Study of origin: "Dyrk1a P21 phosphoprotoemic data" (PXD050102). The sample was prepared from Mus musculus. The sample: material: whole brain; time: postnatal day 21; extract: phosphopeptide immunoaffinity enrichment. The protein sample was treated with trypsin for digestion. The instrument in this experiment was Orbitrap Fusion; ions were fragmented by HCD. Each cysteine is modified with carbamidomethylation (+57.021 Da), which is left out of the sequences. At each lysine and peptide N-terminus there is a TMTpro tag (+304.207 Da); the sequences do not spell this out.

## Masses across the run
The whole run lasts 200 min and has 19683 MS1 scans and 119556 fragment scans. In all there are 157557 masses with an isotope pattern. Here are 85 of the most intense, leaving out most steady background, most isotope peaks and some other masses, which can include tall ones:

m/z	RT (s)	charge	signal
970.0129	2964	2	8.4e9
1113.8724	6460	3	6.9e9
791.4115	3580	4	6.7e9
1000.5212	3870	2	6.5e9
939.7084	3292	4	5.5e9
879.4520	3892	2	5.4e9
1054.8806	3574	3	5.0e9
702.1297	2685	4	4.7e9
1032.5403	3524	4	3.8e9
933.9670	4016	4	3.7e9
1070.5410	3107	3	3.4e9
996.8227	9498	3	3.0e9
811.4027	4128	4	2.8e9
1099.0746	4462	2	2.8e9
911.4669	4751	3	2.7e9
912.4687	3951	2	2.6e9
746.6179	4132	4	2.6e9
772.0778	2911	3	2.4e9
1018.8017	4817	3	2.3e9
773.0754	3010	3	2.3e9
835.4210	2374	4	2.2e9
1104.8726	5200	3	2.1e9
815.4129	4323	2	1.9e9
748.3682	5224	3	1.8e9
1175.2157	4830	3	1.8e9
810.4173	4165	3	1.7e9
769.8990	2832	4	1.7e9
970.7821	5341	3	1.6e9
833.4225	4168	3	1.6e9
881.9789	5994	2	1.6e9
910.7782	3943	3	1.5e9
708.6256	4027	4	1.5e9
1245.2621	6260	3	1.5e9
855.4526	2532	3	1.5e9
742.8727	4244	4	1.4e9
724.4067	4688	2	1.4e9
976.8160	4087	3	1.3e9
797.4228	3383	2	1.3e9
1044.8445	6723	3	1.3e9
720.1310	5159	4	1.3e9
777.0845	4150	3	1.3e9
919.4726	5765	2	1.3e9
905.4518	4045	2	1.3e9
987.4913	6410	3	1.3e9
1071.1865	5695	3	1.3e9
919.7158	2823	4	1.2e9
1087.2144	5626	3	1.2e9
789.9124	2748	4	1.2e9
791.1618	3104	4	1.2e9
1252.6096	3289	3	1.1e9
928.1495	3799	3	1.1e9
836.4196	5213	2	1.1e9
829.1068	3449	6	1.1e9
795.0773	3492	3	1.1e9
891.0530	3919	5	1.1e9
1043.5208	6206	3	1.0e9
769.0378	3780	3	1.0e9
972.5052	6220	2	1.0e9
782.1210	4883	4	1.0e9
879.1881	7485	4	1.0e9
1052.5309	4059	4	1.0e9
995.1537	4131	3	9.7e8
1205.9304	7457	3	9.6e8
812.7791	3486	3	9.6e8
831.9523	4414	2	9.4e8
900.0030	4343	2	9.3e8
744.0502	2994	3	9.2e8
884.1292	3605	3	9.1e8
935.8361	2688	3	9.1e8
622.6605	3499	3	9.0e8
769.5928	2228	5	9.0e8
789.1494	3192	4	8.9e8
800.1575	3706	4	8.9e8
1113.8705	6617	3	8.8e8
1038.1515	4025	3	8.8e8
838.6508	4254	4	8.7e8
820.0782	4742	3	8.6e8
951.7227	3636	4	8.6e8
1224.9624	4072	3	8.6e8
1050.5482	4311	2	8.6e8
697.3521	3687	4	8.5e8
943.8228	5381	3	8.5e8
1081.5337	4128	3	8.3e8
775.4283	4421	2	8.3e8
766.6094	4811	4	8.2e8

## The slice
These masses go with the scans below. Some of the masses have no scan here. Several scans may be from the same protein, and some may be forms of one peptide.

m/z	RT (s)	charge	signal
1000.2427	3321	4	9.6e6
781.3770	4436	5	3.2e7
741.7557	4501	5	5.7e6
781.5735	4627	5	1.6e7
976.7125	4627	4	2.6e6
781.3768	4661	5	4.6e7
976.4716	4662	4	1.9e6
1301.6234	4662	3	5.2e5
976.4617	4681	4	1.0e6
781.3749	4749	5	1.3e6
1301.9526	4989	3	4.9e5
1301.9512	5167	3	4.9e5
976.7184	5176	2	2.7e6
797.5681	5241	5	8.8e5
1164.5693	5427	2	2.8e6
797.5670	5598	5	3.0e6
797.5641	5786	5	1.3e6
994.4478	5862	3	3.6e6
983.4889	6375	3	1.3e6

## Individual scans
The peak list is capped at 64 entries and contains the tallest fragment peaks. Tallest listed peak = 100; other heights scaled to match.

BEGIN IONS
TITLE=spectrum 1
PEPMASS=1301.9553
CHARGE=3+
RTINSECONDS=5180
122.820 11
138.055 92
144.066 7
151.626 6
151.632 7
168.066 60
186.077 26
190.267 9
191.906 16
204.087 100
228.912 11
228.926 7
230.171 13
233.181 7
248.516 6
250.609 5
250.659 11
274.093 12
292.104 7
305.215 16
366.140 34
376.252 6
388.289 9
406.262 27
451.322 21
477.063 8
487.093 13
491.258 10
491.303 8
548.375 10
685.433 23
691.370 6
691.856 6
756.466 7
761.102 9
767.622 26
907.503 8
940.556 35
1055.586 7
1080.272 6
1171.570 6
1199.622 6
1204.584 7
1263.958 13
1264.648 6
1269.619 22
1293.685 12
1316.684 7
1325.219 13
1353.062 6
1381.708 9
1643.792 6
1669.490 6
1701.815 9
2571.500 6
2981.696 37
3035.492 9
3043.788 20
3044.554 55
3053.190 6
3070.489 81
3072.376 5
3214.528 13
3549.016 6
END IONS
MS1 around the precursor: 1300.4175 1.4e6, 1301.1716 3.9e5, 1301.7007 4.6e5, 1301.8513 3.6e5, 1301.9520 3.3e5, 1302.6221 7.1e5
Interpreted peaks:
451.322 → y1 +K
685.433 → y3 +PH
756.466 → y4 +A
940.556 → y6 +PS
1055.586 → y7 +D
1381.708 → y10 +PND
406.262 → b1 +T
305.215 → cleaved tag
Suggested sequence: TPS(ph)ELHNDNFSLSTIAEGSHPNDDPSAPHK isolated at M+1, doubtful, 25%; or TPSELHNDNFS(ph)LSTIAEGSHPNDDPSAPHK isolated at M+1, doubtful, 10%; or TPS(ph)ELHN(deam)DNFSLSTIAEGSHPNDDPSAPHK, doubtful, 5%; or TPSELHNDNFSLS(ph)TIAEGSHPNDDPSAPHK isolated at M+1, doubtful, 5%; or something unlisted, tentative, 55%
Source protein: Isoform 2 of Chondroitin sulfate proteoglycan 5 (Cspg5, Q71M36-2), if the peptide is right

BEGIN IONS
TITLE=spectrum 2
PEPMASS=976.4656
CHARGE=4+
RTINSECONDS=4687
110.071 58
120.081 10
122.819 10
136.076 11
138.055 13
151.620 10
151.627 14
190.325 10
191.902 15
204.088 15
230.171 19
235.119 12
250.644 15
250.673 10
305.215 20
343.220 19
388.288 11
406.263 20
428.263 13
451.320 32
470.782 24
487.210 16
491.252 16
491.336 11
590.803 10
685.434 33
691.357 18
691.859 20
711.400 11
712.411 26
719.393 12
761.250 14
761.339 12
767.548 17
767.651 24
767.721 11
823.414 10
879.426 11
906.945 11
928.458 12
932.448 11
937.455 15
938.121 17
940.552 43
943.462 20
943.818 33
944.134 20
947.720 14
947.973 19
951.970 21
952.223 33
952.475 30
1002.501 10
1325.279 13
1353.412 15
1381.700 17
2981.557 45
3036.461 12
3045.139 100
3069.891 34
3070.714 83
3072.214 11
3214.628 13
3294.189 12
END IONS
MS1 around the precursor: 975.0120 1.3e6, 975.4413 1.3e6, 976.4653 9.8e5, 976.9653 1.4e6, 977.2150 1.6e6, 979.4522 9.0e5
Interpreted peaks:
451.320 → y1 +K
685.434 → y3 +PH
343.220 → y3^2+
940.552 → y6 +PSA
470.782 → y6^2+
1381.700 → y10
691.357 → y10^2+
406.263 → b1 +T
590.803 → b8-H3PO4^2+
761.339 → b10-H2O^2+
951.970 → precursor-H3PO4^4+
110.071 → imm H
120.081 → imm F
305.215 → cleaved tag
691.859 → y10^2+ isotope
952.223 → precursor-H3PO4^4+ isotope
952.475 → precursor-H3PO4^4+ 2nd isotope
Suggested sequence: TPS(ph)ELHNDNFSLSTIAEGSHPNDDPSAPHK, doubtful, 30%; or TPSELHNDNFS(ph)LSTIAEGSHPNDDPSAPHK, doubtful, 10%; or TPSELHNDNFSLS(ph)TIAEGSHPNDDPSAPHK, doubtful, 10%; or TPSELHNDNFSLSTIAEGS(ph)HPNDDPSAPHK, doubtful, 5%; or something unlisted, tentative, 45%
These differ only in where the modification sits.
Source protein: Isoform 2 of Chondroitin sulfate proteoglycan 5 (Cspg5, Q71M36-2), if the peptide is right

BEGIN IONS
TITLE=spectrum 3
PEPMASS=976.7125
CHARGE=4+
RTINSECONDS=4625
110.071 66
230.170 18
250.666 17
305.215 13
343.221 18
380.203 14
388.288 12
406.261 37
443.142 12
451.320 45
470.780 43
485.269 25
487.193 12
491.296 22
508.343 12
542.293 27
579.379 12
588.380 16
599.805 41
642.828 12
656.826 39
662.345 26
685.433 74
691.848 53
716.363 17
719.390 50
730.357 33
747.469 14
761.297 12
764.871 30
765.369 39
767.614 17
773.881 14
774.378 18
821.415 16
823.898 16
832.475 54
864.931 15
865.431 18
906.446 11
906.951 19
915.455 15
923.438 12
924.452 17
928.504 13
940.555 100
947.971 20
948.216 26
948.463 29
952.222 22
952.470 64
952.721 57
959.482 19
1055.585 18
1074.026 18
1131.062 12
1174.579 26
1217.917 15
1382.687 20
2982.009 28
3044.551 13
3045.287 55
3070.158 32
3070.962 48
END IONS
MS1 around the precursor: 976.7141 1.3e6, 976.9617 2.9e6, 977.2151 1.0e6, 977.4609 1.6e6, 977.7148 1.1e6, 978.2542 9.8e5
Interpreted peaks:
451.320 → y1 +K
588.380 → y2 +H
685.433 → y3 +P
343.221 → y3^2+
940.555 → y6 +PSA
470.780 → y6^2+
1055.585 → y7 +D
1382.687 → y10 +PN(deam)D
691.848 → y10^2+
406.261 → b1 +T
719.390 → b4 +PSE
832.475 → b5 +L
485.269 → b6^2+ +H
542.293 → b7^2+ +N
599.805 → b8^2+ +D
656.826 → b9^2+ +N
730.357 → b10^2+ +F
773.881 → b11^2+ +S
924.452 → b14^2+ +LST
923.438 → y15-H3PO4^2+
1074.026 → y18-H3PO4^2+
764.871 → b11-H2O^2+
765.369 → b11-NH3^2+
821.415 → b12-H2O^2+
864.931 → b13-H2O^2+
915.455 → b14-H2O^2+
952.222 → precursor-H3PO4^4+
443.142 → PN(deam)DD internal
110.071 → imm H
305.215 → cleaved tag
774.378 → b11^2+ isotope
865.431 → b13-H2O^2+ isotope
952.470 → precursor-H3PO4^4+ isotope
952.721 → precursor-H3PO4^4+ 2nd isotope
Suggested sequence: TPSELHNDNFSLSTIAEGS(ph)HPN(deam)DDPSAPHK, fairly confident, 85%; or something unlisted, doubtful, 15%
Source protein: Isoform 2 of Chondroitin sulfate proteoglycan 5 (Cspg5, Q71M36-2)

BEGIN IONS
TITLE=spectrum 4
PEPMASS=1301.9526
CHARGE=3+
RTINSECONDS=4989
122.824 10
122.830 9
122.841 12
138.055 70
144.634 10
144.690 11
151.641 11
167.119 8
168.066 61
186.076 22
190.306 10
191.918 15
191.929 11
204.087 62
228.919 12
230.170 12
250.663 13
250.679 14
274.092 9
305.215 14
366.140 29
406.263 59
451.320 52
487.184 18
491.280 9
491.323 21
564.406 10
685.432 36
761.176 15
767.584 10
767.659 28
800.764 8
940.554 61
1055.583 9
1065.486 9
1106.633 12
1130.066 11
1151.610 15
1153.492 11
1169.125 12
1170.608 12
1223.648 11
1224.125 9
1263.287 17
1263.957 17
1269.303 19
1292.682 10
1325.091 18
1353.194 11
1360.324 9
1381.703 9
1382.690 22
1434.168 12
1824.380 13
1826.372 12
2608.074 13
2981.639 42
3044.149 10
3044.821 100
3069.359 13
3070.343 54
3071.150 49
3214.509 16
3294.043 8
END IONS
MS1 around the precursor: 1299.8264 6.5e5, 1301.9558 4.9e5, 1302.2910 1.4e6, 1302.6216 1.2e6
Interpreted peaks:
451.320 → y1 +K
685.432 → y3 +PH
940.554 → y6 +PSA
1055.583 → y7 +D
1170.608 → y8 +D
1381.703 → y10 +PN
406.263 → b1 +T
1130.066 → y19-H2O^2+
305.215 → cleaved tag
Suggested sequence: TPS(ph)ELHNDNFSLSTIAEGSHPNDDPSAPHK isolated at M+1, doubtful, 15%; or TPS(ph)ELHNDNFSLSTIAEGSHPN(deam)DDPSAPHK, doubtful, 15%; or TPSELHNDNFSLS(ph)TIAEGSHPNDDPSAPHK isolated at M+1, doubtful, 10%; or TPS(ph)ELHN(deam)DNFSLSTIAEGSHPNDDPSAPHK, doubtful, 5%; or something unlisted, tentative, 55%
Source protein: Isoform 2 of Chondroitin sulfate proteoglycan 5 (Cspg5, Q71M36-2), if the peptide is right

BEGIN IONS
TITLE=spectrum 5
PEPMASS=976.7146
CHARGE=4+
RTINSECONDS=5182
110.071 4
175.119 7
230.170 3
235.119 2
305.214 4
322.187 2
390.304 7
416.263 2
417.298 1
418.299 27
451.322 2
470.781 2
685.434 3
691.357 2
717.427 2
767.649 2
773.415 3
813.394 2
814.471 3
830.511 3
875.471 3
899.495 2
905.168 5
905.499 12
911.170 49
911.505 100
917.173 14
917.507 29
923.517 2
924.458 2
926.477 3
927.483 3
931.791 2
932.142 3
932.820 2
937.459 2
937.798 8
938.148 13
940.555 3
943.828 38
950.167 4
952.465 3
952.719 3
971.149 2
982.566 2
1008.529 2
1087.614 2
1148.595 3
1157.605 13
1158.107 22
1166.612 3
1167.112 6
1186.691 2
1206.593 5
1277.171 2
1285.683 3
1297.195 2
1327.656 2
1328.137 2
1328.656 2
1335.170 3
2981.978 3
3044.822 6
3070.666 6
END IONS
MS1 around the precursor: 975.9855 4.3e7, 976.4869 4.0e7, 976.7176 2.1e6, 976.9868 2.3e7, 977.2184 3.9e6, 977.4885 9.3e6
Interpreted peaks:
451.322 → y1 +K
685.434 → y3 +PH
940.555 → y6 +PSA
470.781 → y6^2+
691.357 → y10^2+
924.458 → b14^2+
814.471 → b5-H2O
110.071 → imm H
305.214 → cleaved tag
Suggested sequence: TPSELHNDNFSLSTIAEGS(ph)HPNDDPSAPHK isolated at M+1, doubtful, 20%; or T(ph)PSELHNDNFSLSTIAEGSHPNDDPSAPHK isolated at M+1, doubtful, 15%; or TPS(ph)ELHNDNFSLSTIAEGSHPNDDPSAPHK isolated at M+1, doubtful, 5%; or something unlisted, tentative, 60%
These differ only in where the modification sits.
Source protein: Isoform 2 of Chondroitin sulfate proteoglycan 5 (Cspg5, Q71M36-2), if the peptide is right

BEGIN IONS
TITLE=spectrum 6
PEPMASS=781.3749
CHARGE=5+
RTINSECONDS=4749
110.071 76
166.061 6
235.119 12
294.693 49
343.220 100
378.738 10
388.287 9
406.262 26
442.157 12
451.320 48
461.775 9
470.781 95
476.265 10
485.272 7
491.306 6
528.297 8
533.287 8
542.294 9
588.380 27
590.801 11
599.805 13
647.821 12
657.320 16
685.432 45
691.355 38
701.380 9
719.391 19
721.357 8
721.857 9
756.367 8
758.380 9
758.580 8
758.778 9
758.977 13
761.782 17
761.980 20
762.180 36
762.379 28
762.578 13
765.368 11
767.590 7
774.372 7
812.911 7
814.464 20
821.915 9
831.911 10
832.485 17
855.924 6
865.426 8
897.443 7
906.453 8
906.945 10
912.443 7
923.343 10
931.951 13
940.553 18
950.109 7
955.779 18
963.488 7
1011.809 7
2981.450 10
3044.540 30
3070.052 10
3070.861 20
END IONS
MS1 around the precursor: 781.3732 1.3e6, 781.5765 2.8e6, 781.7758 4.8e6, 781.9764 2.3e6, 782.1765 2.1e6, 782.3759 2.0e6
Relative to scan 3, the neutral mass is about 0.98 Da lighter. The peaks in common include scan 3's b1, y1, y2, y3, y3^2+, y6 and y6^2+. Shifted by that mass, divided by the ion's charge: scan 3's y10^2+ to 691.355.
Interpreted peaks:
451.320 → y1 +K
588.380 → y2 +H
294.693 → y2^2+
685.432 → y3 +P
343.220 → y3^2+
378.738 → y4^2+ +A
940.553 → y6 +PS
470.781 → y6^2+
528.297 → y7^2+ +D
691.355 → y10^2+ +PND
831.911 → y13^2+ +GSH
931.951 → y15^2+ +AE
406.262 → b1 +T
912.443 → b5
461.775 → y6-H2O^2+
701.380 → b4-H3PO4
814.464 → b5-H3PO4
476.265 → b6-H3PO4^2+
533.287 → b7-H3PO4^2+
590.801 → b8-H3PO4^2+
647.821 → b9-H3PO4^2+
721.357 → b10-H3PO4^2+
761.782 → precursor-H3PO4^5+
235.119 → HP internal
442.157 → PNDD internal
110.071 → imm H
721.857 → b10-H3PO4^2+ isotope
761.980 → precursor-H3PO4^5+ isotope
762.180 → precursor-H3PO4^5+ 2nd isotope
762.379 → precursor-H3PO4^5+ 3rd isotope
Suggested sequence: TPS(ph)ELHNDNFSLSTIAEGSHPNDDPSAPHK, fairly confident, 95%
Source protein: Isoform 2 of Chondroitin sulfate proteoglycan 5 (Cspg5, Q71M36-2)

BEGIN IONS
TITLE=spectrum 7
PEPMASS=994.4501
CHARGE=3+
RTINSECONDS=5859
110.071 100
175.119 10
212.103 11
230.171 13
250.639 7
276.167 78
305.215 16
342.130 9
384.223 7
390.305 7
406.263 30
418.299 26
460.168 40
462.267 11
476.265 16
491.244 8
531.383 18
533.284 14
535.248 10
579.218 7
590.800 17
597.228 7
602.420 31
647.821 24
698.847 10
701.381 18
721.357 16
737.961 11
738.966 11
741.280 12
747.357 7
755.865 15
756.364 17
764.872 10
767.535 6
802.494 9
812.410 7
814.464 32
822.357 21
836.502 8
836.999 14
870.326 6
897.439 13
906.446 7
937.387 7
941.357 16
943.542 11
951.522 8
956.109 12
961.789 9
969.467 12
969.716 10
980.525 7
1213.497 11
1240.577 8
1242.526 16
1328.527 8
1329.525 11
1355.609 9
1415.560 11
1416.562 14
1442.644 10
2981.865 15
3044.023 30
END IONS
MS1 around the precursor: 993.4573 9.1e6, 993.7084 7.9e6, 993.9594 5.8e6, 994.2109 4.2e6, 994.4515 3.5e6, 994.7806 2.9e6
Interpreted peaks:
460.168 → y4
597.228 → y5 +H
741.280 → y7 +GS
870.326 → y8 +E
941.357 → y9 +A
1242.526 → y12 +STI
1355.609 → y13 +L
1442.644 → y14 +S
406.263 → b1 +T
579.218 → y5-H2O
701.381 → b4-H3PO4
814.464 → b5-H3PO4
951.522 → b6-H3PO4
476.265 → b6-H3PO4^2+
533.284 → b7-H3PO4^2+
590.800 → b8-H3PO4^2+
647.821 → b9-H3PO4^2+
721.357 → b10-H3PO4^2+
764.872 → b11-H3PO4^2+
961.789 → precursor-H3PO4^3+
212.103 → PN internal
110.071 → imm H
305.215 → cleaved tag
Suggested sequence: TPS(ph)ELHNDNFSLSTIAEGSHPNDD, fairly confident, 95%; or T(ph)PSELHNDNFSLSTIAEGSHPNDD, doubtful, 5%
These differ only in where the modification sits.
Source protein: Isoform 2 of Chondroitin sulfate proteoglycan 5 (Cspg5, Q71M36-2)

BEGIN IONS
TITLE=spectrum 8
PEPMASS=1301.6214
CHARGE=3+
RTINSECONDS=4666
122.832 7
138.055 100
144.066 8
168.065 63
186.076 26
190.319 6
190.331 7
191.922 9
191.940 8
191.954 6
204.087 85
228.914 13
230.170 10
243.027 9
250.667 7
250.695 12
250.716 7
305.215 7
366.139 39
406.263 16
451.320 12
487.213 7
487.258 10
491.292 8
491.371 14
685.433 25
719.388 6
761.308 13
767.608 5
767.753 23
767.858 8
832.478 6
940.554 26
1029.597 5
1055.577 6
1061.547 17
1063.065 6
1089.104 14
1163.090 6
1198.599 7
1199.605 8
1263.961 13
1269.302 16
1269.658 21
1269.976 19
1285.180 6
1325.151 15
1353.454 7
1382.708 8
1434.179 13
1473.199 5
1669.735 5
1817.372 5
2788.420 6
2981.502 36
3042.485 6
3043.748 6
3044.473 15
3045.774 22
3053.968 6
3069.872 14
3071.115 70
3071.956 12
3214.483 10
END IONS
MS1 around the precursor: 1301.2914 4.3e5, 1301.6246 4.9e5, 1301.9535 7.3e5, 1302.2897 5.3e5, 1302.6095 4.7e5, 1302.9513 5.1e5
Interpreted peaks:
451.320 → y1 +K
685.433 → y3 +PH
940.554 → y6 +PSA
1055.577 → y7 +D
406.263 → b1 +T
719.388 → b4 +PSE
832.478 → b5 +L
1198.599 → b8 +HND
305.215 → cleaved tag
1199.605 → b8 isotope
Suggested sequence: TPSELHNDNFS(ph)LSTIAEGSHPNDDPSAPHK, doubtful, 35%; or TPSELHNDNFSLS(ph)TIAEGSHPNDDPSAPHK, doubtful, 25%; or TPSELHNDNFSLSTIAEGS(ph)HPNDDPSAPHK, doubtful, 15%; or TPSELHNDNFSLST(ph)IAEGSHPNDDPSAPHK, doubtful, 10%
These differ only in where the modification sits.
Source protein: Isoform 2 of Chondroitin sulfate proteoglycan 5 (Cspg5, Q71M36-2)

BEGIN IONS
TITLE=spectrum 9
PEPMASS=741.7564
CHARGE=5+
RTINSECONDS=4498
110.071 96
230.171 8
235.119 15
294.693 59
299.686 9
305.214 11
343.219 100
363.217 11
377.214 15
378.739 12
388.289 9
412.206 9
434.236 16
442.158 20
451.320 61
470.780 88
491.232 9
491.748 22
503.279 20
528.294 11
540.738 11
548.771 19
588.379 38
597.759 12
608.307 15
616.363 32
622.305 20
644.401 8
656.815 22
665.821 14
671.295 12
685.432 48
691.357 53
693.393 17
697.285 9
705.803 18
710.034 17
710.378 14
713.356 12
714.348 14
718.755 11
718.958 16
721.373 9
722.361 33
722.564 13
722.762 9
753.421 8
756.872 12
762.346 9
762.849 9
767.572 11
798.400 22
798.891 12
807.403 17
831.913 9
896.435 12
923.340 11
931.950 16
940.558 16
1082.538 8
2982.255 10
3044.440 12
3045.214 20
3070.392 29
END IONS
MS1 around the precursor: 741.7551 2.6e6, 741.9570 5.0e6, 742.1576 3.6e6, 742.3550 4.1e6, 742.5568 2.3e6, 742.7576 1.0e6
Relative to scan 6, this peptide measures about 198.09 Da lighter. The peaks in common include scan 6's y3^2+, y4^2+, y6, y6^2+, y7^2+, y10^2+, y13^2+ and y15^2+.
Interpreted peaks:
451.320 → y1 +K
588.379 → y2 +H
294.693 → y2^2+
685.432 → y3 +P
343.219 → y3^2+
378.739 → y4^2+ +A
940.558 → y6 +PS
470.780 → y6^2+
528.294 → y7^2+ +D
691.357 → y10^2+ +PND
831.913 → y13^2+ +GSH
896.435 → y14^2+ +E
931.950 → y15^2+ +A
1082.538 → y18^2+ +STI
540.738 → b6^2+
597.759 → b7^2+ +N
671.295 → b8^2+ +F
503.279 → b2-H3PO4
616.363 → b3-H3PO4
753.421 → b4-H3PO4
377.214 → b4-H3PO4^2+
434.236 → b5-H3PO4^2+
491.748 → b6-H3PO4^2+
548.771 → b7-H3PO4^2+
622.305 → b8-H3PO4^2+
665.821 → b9-H3PO4^2+
705.803 → b9-H2O^2+
722.361 → b10-H3PO4^2+
762.346 → b10-H2O^2+
235.119 → HP internal
442.158 → PNDD internal
110.071 → imm H
305.214 → cleaved tag
762.849 → b10-H2O^2+ isotope
Suggested sequence: S(ph)ELHNDNFSLSTIAEGSHPNDDPSAPHK, confident, 99%
Source protein: Isoform 2 of Chondroitin sulfate proteoglycan 5 (Cspg5, Q71M36-2)

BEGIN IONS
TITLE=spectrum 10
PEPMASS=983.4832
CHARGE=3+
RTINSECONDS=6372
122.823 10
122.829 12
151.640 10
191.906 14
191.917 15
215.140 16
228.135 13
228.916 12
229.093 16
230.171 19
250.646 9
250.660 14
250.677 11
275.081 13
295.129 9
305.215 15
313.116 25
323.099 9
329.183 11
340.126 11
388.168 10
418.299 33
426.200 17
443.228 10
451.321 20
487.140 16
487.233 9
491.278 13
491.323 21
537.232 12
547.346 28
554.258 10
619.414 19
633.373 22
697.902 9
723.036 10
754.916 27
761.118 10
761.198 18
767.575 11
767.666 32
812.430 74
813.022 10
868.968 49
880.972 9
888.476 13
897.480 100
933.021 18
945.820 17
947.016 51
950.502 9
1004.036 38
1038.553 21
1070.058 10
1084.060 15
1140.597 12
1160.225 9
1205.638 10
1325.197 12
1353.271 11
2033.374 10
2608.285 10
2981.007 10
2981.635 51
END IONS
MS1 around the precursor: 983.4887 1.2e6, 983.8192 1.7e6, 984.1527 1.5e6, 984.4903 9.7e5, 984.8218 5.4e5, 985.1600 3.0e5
Interpreted peaks:
313.116 → y2 +LT(ph)
418.299 → b1 +L
547.346 → b2 +E
633.373 → b7^2+
754.916 → b9^2+ +QD
812.430 → b10^2+ +D
868.968 → b11^2+ +L
897.480 → b12^2+ +G
947.016 → b13^2+ +V
1004.036 → b14^2+ +N
1084.060 → b15^2+ +C
1140.597 → b16^2+ +L
215.140 → y2-H3PO4
329.183 → y3-H3PO4
443.228 → y4-H3PO4
888.476 → b12-H2O^2+
228.135 → NL internal
229.093 → NN internal
275.081 → NC internal
388.168 → NCL internal
487.233 → VNCL internal
305.215 → cleaved tag
Suggested sequence: LEGGKGDQDDLGVNCLQNNLT(ph), confident, 99%
Source protein: Isoform 2 of Chondroitin sulfate proteoglycan 5 (Cspg5, Q71M36-2) (or a close relative)

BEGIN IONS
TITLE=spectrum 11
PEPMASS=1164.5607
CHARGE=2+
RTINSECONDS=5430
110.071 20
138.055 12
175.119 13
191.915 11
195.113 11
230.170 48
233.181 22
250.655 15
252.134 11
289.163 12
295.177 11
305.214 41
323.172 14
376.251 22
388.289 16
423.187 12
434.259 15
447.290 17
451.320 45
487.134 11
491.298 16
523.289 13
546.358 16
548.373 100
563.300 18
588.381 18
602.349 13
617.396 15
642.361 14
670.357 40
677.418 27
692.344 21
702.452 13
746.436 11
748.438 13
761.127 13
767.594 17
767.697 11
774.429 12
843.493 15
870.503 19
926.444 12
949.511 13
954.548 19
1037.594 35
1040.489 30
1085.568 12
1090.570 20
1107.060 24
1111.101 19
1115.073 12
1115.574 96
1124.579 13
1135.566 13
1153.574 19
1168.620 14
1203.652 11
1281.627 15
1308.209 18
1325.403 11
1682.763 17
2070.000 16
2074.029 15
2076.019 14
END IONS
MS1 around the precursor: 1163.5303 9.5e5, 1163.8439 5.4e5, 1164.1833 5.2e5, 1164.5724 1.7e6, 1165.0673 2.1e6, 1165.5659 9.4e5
Interpreted peaks:
451.320 → y1 +K
548.373 → y2 +P
434.259 → b1 +E
563.300 → b2 +E
692.344 → b3 +E
926.444 → b5 +SF
1040.489 → b6 +N
1153.574 → b7 +I
1281.627 → b8 +Q
617.396 → y3-H3PO4
748.438 → y4-H3PO4
949.511 → y6-H3PO4
1135.566 → b7-H2O
1682.763 → b12-H3PO4
1115.574 → precursor-H3PO4^2+
305.214 → cleaved tag
Suggested sequence: EEESFNIQNSMS(ph)PK, confident, 99%
Source protein: Isoform 2 of Chondroitin sulfate proteoglycan 5 (Cspg5, Q71M36-2) (or a close relative)

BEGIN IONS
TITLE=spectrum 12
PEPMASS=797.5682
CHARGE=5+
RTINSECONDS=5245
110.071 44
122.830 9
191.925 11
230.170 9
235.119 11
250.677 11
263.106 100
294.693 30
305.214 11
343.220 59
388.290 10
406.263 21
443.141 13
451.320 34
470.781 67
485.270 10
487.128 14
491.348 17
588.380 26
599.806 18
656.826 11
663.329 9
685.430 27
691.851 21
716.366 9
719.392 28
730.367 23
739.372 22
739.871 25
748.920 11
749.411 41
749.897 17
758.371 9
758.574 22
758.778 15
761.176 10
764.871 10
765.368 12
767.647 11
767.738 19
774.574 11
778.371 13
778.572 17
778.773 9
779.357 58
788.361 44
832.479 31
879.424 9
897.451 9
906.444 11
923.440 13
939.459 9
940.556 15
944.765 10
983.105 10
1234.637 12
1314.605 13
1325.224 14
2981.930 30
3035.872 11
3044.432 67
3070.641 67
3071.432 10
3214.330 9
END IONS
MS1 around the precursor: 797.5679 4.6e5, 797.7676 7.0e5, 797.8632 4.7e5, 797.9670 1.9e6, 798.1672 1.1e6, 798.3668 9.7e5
Interpreted peaks:
451.320 → y1 +K
588.380 → y2 +H
294.693 → y2^2+
685.430 → y3 +P
343.220 → y3^2+
940.556 → y6 +PSA
470.781 → y6^2+
406.263 → b1 +T
719.392 → b4 +PSE
832.479 → b5 +L
485.270 → b6^2+ +H
599.806 → b8^2+ +ND
656.826 → b9^2+ +N
730.367 → b10^2+ +F
764.871 → b11-H3PO4^2+
110.071 → imm H
305.214 → cleaved tag
765.368 → b11-H3PO4^2+ isotope
Suggested sequence: TPSELHNDNFS(ph)LSTIAEGS(ph)HPNDDPSAPHK isolated at M+1, doubtful, 35%; or TPSELHNDNFS(ph)LS(ph)TIAEGSHPNDDPSAPHK isolated at M+1, doubtful, 25%; or TPSELHNDNFS(ph)LST(ph)IAEGSHPNDDPSAPHK isolated at M+1, doubtful, 15%; or something unlisted, doubtful, 25%
These differ only in where the modification sits.
Source protein: Isoform 2 of Chondroitin sulfate proteoglycan 5 (Cspg5, Q71M36-2), if the peptide is right

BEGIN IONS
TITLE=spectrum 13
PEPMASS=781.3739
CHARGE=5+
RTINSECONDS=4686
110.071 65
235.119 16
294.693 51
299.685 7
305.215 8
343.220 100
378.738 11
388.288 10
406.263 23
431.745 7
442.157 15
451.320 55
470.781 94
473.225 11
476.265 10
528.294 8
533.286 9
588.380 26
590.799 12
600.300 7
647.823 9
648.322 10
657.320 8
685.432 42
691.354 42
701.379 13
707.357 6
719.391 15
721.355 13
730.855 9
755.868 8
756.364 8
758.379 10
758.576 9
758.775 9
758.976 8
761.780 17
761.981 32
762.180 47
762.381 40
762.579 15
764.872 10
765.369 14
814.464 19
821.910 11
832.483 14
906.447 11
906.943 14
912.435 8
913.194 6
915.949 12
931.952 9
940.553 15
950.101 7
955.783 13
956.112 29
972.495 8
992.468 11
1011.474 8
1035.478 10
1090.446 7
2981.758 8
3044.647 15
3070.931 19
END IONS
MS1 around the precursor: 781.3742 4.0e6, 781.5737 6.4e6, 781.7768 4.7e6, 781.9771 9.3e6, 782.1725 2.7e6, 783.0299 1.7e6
Same precursor as scan 6. The peaks in common include that scan's y3, y3^2+, y4^2+, y6, y6^2+, y7^2+, y10^2+ and y15^2+.
Interpreted peaks:
451.320 → y1 +K
588.380 → y2 +H
294.693 → y2^2+
685.432 → y3 +P
343.220 → y3^2+
378.738 → y4^2+ +A
940.553 → y6 +PS
470.781 → y6^2+
528.294 → y7^2+ +D
691.354 → y10^2+ +PND
931.952 → y15^2+
406.263 → b1 +T
912.435 → b5
950.101 → b23^3+
701.379 → b4-H3PO4
814.464 → b5-H3PO4
476.265 → b6-H3PO4^2+
533.286 → b7-H3PO4^2+
590.799 → b8-H3PO4^2+
647.823 → b9-H3PO4^2+
721.355 → b10-H3PO4^2+
764.872 → b11-H3PO4^2+
761.780 → precursor-H3PO4^5+
235.119 → HP internal
442.157 → PNDD internal
110.071 → imm H
305.215 → cleaved tag
648.322 → b9-H3PO4^2+ isotope
761.981 → precursor-H3PO4^5+ isotope
762.180 → precursor-H3PO4^5+ 2nd isotope
762.381 → precursor-H3PO4^5+ 3rd isotope
765.369 → b11-H3PO4^2+ isotope
Suggested sequence: TPS(ph)ELHNDNFSLSTIAEGSHPNDDPSAPHK, confident, 98%
Source protein: Isoform 2 of Chondroitin sulfate proteoglycan 5 (Cspg5, Q71M36-2)

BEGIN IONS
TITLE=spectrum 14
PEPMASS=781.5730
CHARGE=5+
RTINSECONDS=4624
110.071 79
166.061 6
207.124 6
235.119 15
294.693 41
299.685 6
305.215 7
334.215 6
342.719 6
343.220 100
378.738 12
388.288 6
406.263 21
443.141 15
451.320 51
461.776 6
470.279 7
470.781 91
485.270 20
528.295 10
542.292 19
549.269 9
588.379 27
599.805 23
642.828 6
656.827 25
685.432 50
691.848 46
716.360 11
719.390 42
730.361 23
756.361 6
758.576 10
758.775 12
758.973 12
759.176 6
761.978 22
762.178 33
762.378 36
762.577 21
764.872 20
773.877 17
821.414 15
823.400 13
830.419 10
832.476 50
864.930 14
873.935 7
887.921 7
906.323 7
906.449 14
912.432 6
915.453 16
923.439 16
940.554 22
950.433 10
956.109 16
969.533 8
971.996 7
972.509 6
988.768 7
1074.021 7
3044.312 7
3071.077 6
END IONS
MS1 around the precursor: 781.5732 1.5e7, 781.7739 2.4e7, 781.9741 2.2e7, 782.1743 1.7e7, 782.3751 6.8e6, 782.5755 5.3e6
Same neutral mass as scan 3, in a different charge state and at about the same time. The peaks in common include that scan's b11^2+, y1, y2, y3, y3^2+, y6, y6^2+ and y10^2+.
Interpreted peaks:
451.320 → y1 +K
588.379 → y2 +H
294.693 → y2^2+
685.432 → y3 +P
343.220 → y3^2+
378.738 → y4^2+ +A
940.554 → y6 +PS
470.781 → y6^2+
528.295 → y7^2+ +D
691.848 → y10^2+ +PN(deam)D
406.263 → b1 +T
719.390 → b4 +PSE
832.476 → b5 +L
969.533 → b6 +H
485.270 → b6^2+
542.292 → b7^2+ +N
599.805 → b8^2+ +D
656.827 → b9^2+ +N
730.361 → b10^2+ +F
773.877 → b11^2+ +S
830.419 → b12^2+ +L
873.935 → b13^2+ +S
950.433 → b23^3+
988.768 → b24^3+ +D
461.776 → y6-H2O^2+
823.400 → y13-H3PO4^2+
887.921 → y14-H3PO4^2+
923.439 → y15-H3PO4^2+
1074.021 → y18-H3PO4^2+
764.872 → b11-H2O^2+
821.414 → b12-H2O^2+
864.930 → b13-H2O^2+
915.453 → b14-H2O^2+
971.996 → b15-H2O^2+
3044.312 → b25-NH3
761.978 → precursor-H3PO4^5+
207.124 → HP-CO internal
235.119 → HP internal
443.141 → PN(deam)DD internal
110.071 → imm H
305.215 → cleaved tag
762.178 → precursor-H3PO4^5+ isotope
762.378 → precursor-H3PO4^5+ 2nd isotope
762.577 → precursor-H3PO4^5+ 3rd isotope
Suggested sequence: TPSELHNDNFSLSTIAEGS(ph)HPN(deam)DDPSAPHK, fairly confident, 90%
Source protein: Isoform 2 of Chondroitin sulfate proteoglycan 5 (Cspg5, Q71M36-2)

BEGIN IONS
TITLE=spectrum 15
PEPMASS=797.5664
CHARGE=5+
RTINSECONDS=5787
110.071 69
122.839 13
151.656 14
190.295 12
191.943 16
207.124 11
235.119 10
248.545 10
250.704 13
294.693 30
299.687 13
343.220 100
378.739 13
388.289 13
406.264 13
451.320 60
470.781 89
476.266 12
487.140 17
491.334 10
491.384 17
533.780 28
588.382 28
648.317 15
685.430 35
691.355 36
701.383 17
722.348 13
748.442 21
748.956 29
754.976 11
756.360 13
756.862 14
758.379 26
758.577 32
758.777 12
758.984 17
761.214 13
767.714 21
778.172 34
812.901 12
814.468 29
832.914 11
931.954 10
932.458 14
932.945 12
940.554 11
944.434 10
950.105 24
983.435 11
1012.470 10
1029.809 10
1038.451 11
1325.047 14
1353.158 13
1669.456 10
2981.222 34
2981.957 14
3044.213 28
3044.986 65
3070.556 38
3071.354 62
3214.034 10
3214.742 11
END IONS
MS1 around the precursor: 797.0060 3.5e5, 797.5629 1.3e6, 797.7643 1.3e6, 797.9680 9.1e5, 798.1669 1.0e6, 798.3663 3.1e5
Compared with scan 14, the neutral mass is about 79.97 Da heavier. Shared peaks include scan 14's y1, y2, y2^2+, y3, y3^2+, y4^2+, y6 and y6^2+.
Interpreted peaks:
451.320 → y1 +K
588.382 → y2 +H
294.693 → y2^2+
685.430 → y3 +P
343.220 → y3^2+
378.739 → y4^2+ +A
940.554 → y6 +PS
470.781 → y6^2+
691.355 → y10^2+
931.954 → y15^2+
406.264 → b1 +T
701.383 → b4-H3PO4
814.468 → b5-H3PO4
476.266 → b6-H3PO4^2+
533.780 → b7-H3PO4^2+
648.317 → b9-H3PO4^2+
1012.470 → b15-H3PO4^2+
207.124 → HP-CO internal
235.119 → HP internal
110.071 → imm H
932.458 → y15^2+ isotope
Suggested sequence: TPS(ph)ELHN(deam)DNFS(ph)LSTIAEGSHPNDDPSAPHK, leaning, 80%; or TPS(ph)ELHNDN(deam)FS(ph)LSTIAEGSHPNDDPSAPHK, doubtful, 10%
Source protein: Isoform 2 of Chondroitin sulfate proteoglycan 5 (Cspg5, Q71M36-2)

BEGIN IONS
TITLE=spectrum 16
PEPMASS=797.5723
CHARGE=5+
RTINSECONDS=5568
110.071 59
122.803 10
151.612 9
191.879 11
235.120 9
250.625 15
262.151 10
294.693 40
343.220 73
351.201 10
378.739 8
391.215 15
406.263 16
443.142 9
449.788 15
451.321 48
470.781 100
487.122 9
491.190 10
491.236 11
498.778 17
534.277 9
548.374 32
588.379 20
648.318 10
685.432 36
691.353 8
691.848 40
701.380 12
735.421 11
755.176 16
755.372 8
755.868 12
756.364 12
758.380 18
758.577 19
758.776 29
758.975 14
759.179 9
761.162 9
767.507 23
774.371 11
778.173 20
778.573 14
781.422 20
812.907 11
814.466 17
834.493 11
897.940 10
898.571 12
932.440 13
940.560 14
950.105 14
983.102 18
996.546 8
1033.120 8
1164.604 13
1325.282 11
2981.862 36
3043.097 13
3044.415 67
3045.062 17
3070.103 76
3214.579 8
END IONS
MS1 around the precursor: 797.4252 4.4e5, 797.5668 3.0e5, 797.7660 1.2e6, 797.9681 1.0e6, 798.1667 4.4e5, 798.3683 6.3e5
Interpreted peaks:
451.321 → y1 +K
588.379 → y2 +H
294.693 → y2^2+
685.432 → y3 +P
343.220 → y3^2+
378.739 → y4^2+ +A
940.560 → y6 +PS
470.781 → y6^2+
691.848 → y10^2+
932.440 → y15^2+
406.263 → b1 +T
701.380 → b4-H3PO4
814.466 → b5-H3PO4
443.142 → PN(deam)DD internal
491.190 → NDNF internal
110.071 → imm H
Suggested sequence: TPS(ph)ELHNDNFS(ph)LSTIAEGSHPN(deam)DDPSAPHK, doubtful, 35%; or TPS(ph)ELHN(deam)DNFS(ph)LSTIAEGSHPNDDPSAPHK, doubtful, 15%; or TPS(ph)ELHNDN(deam)FS(ph)LSTIAEGSHPNDDPSAPHK, doubtful, 15%; or TPS(ph)ELHNDNFS(ph)LSTIAEGSHPNDDPSAPHK isolated at M+1, doubtful, 10%; or something unlisted, doubtful, 25%
A deamidated peptide is hard to tell from a heavier isotope of the unmodified one.
Source protein: Isoform 2 of Chondroitin sulfate proteoglycan 5 (Cspg5, Q71M36-2), if the peptide is right

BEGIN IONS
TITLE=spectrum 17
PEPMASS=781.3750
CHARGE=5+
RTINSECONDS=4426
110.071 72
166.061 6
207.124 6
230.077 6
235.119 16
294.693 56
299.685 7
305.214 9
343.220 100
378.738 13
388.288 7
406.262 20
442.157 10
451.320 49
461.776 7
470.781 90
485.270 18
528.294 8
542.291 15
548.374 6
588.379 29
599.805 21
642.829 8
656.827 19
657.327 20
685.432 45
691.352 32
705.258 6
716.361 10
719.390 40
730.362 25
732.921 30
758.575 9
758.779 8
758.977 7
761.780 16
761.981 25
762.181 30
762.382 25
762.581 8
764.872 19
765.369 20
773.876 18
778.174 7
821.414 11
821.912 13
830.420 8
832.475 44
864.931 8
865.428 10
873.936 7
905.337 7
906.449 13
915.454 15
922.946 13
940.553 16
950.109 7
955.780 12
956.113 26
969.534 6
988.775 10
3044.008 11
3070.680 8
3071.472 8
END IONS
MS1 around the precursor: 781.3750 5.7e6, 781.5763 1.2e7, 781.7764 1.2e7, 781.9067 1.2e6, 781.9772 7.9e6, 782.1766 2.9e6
Interpreted peaks:
451.320 → y1 +K
588.379 → y2 +H
294.693 → y2^2+
685.432 → y3 +P
343.220 → y3^2+
378.738 → y4^2+ +A
940.553 → y6 +PS
470.781 → y6^2+
528.294 → y7^2+ +D
642.829 → y9^2+ +ND
691.352 → y10^2+ +P
406.262 → b1 +T
719.390 → b4 +PSE
832.475 → b5 +L
969.534 → b6 +H
485.270 → b6^2+
542.291 → b7^2+ +N
599.805 → b8^2+ +D
656.827 → b9^2+ +N
730.362 → b10^2+ +F
773.876 → b11^2+ +S
830.420 → b12^2+ +L
873.936 → b13^2+ +S
461.776 → y6-H2O^2+
922.946 → y15-H3PO4^2+
764.872 → b11-H2O^2+
765.369 → b11-NH3^2+
821.414 → b12-H2O^2+
821.912 → b12-NH3^2+
864.931 → b13-H2O^2+
865.428 → b13-NH3^2+
915.454 → b14-H2O^2+
761.780 → precursor-H3PO4^5+
207.124 → HP-CO internal
230.077 → ND internal
235.119 → HP internal
442.157 → PNDD internal
110.071 → imm H
305.214 → cleaved tag
657.327 → b9^2+ isotope
761.981 → precursor-H3PO4^5+ isotope
762.181 → precursor-H3PO4^5+ 2nd isotope
762.382 → precursor-H3PO4^5+ 3rd isotope
Suggested sequence: TPSELHNDNFSLSTIAEGS(ph)HPNDDPSAPHK, doubtful, 35%; or TPSELHNDNFS(ph)LSTIAEGSHPNDDPSAPHK, doubtful, 30%; or TPSELHNDNFSLS(ph)TIAEGSHPNDDPSAPHK, doubtful, 20%; or TPSELHNDNFSLST(ph)IAEGSHPNDDPSAPHK, doubtful, 15%
These differ only in where the modification sits.
Source protein: Isoform 2 of Chondroitin sulfate proteoglycan 5 (Cspg5, Q71M36-2)

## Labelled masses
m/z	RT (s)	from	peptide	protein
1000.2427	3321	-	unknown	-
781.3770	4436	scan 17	TPSELHNDNFSLSTIAEGS(ph)HPNDDPSAPHK (site uncertain)	Cspg5
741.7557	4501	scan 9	S(ph)ELHNDNFSLSTIAEGSHPNDDPSAPHK	Cspg5
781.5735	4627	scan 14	TPSELHNDNFSLSTIAEGS(ph)HPN(deam)DDPSAPHK	Cspg5
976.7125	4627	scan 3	TPSELHNDNFSLSTIAEGS(ph)HPN(deam)DDPSAPHK	Cspg5
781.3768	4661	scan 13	TPS(ph)ELHNDNFSLSTIAEGSHPNDDPSAPHK	Cspg5
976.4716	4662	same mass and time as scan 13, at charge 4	TPS(ph)ELHNDNFSLSTIAEGSHPNDDPSAPHK	Cspg5
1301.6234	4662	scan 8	TPSELHNDNFS(ph)LSTIAEGSHPNDDPSAPHK (site uncertain)	Cspg5
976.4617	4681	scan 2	TPS(ph)ELHNDNFSLSTIAEGSHPNDDPSAPHK (only a guess)	Cspg5, if the peptide is right
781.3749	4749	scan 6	TPS(ph)ELHNDNFSLSTIAEGSHPNDDPSAPHK	Cspg5
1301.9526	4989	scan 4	TPS(ph)ELHNDNFSLSTIAEGSHPNDDPSAPHK isolated at M+1 (only a guess)	Cspg5, if the peptide is right
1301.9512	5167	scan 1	TPS(ph)ELHNDNFSLSTIAEGSHPNDDPSAPHK isolated at M+1 (only a guess)	Cspg5, if the peptide is right
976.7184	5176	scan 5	TPSELHNDNFSLSTIAEGS(ph)HPNDDPSAPHK isolated at M+1 (only a guess)	Cspg5, if the peptide is right
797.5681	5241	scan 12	TPSELHNDNFS(ph)LSTIAEGS(ph)HPNDDPSAPHK isolated at M+1 (only a guess)	Cspg5, if the peptide is right
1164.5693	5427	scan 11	EEESFNIQNSMS(ph)PK	Cspg5 (or a close relative)
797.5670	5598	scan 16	TPS(ph)ELHNDNFS(ph)LSTIAEGSHPN(deam)DDPSAPHK (only a guess)	Cspg5, if the peptide is right
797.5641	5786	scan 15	TPS(ph)ELHN(deam)DNFS(ph)LSTIAEGSHPNDDPSAPHK (uncertain)	Cspg5
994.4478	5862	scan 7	TPS(ph)ELHNDNFSLSTIAEGSHPNDD (site uncertain)	Cspg5
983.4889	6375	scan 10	LEGGKGDQDDLGVNCLQNNLT(ph)	Cspg5 (or a close relative)

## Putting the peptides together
- Scans 3, 6, 7, 8, 9, 10, 11, 13, 14, 15 and 17: 5 peptides of Isoform 2 of Chondroitin sulfate proteoglycan 5 (Cspg5, Q71M36-2). These scans cover residues 465-494 and 505-539 of its 539 residues. 2 of the peptides could also come from a close relative. Scans 1, 2, 4, 5, 12 and 16 may belong here too.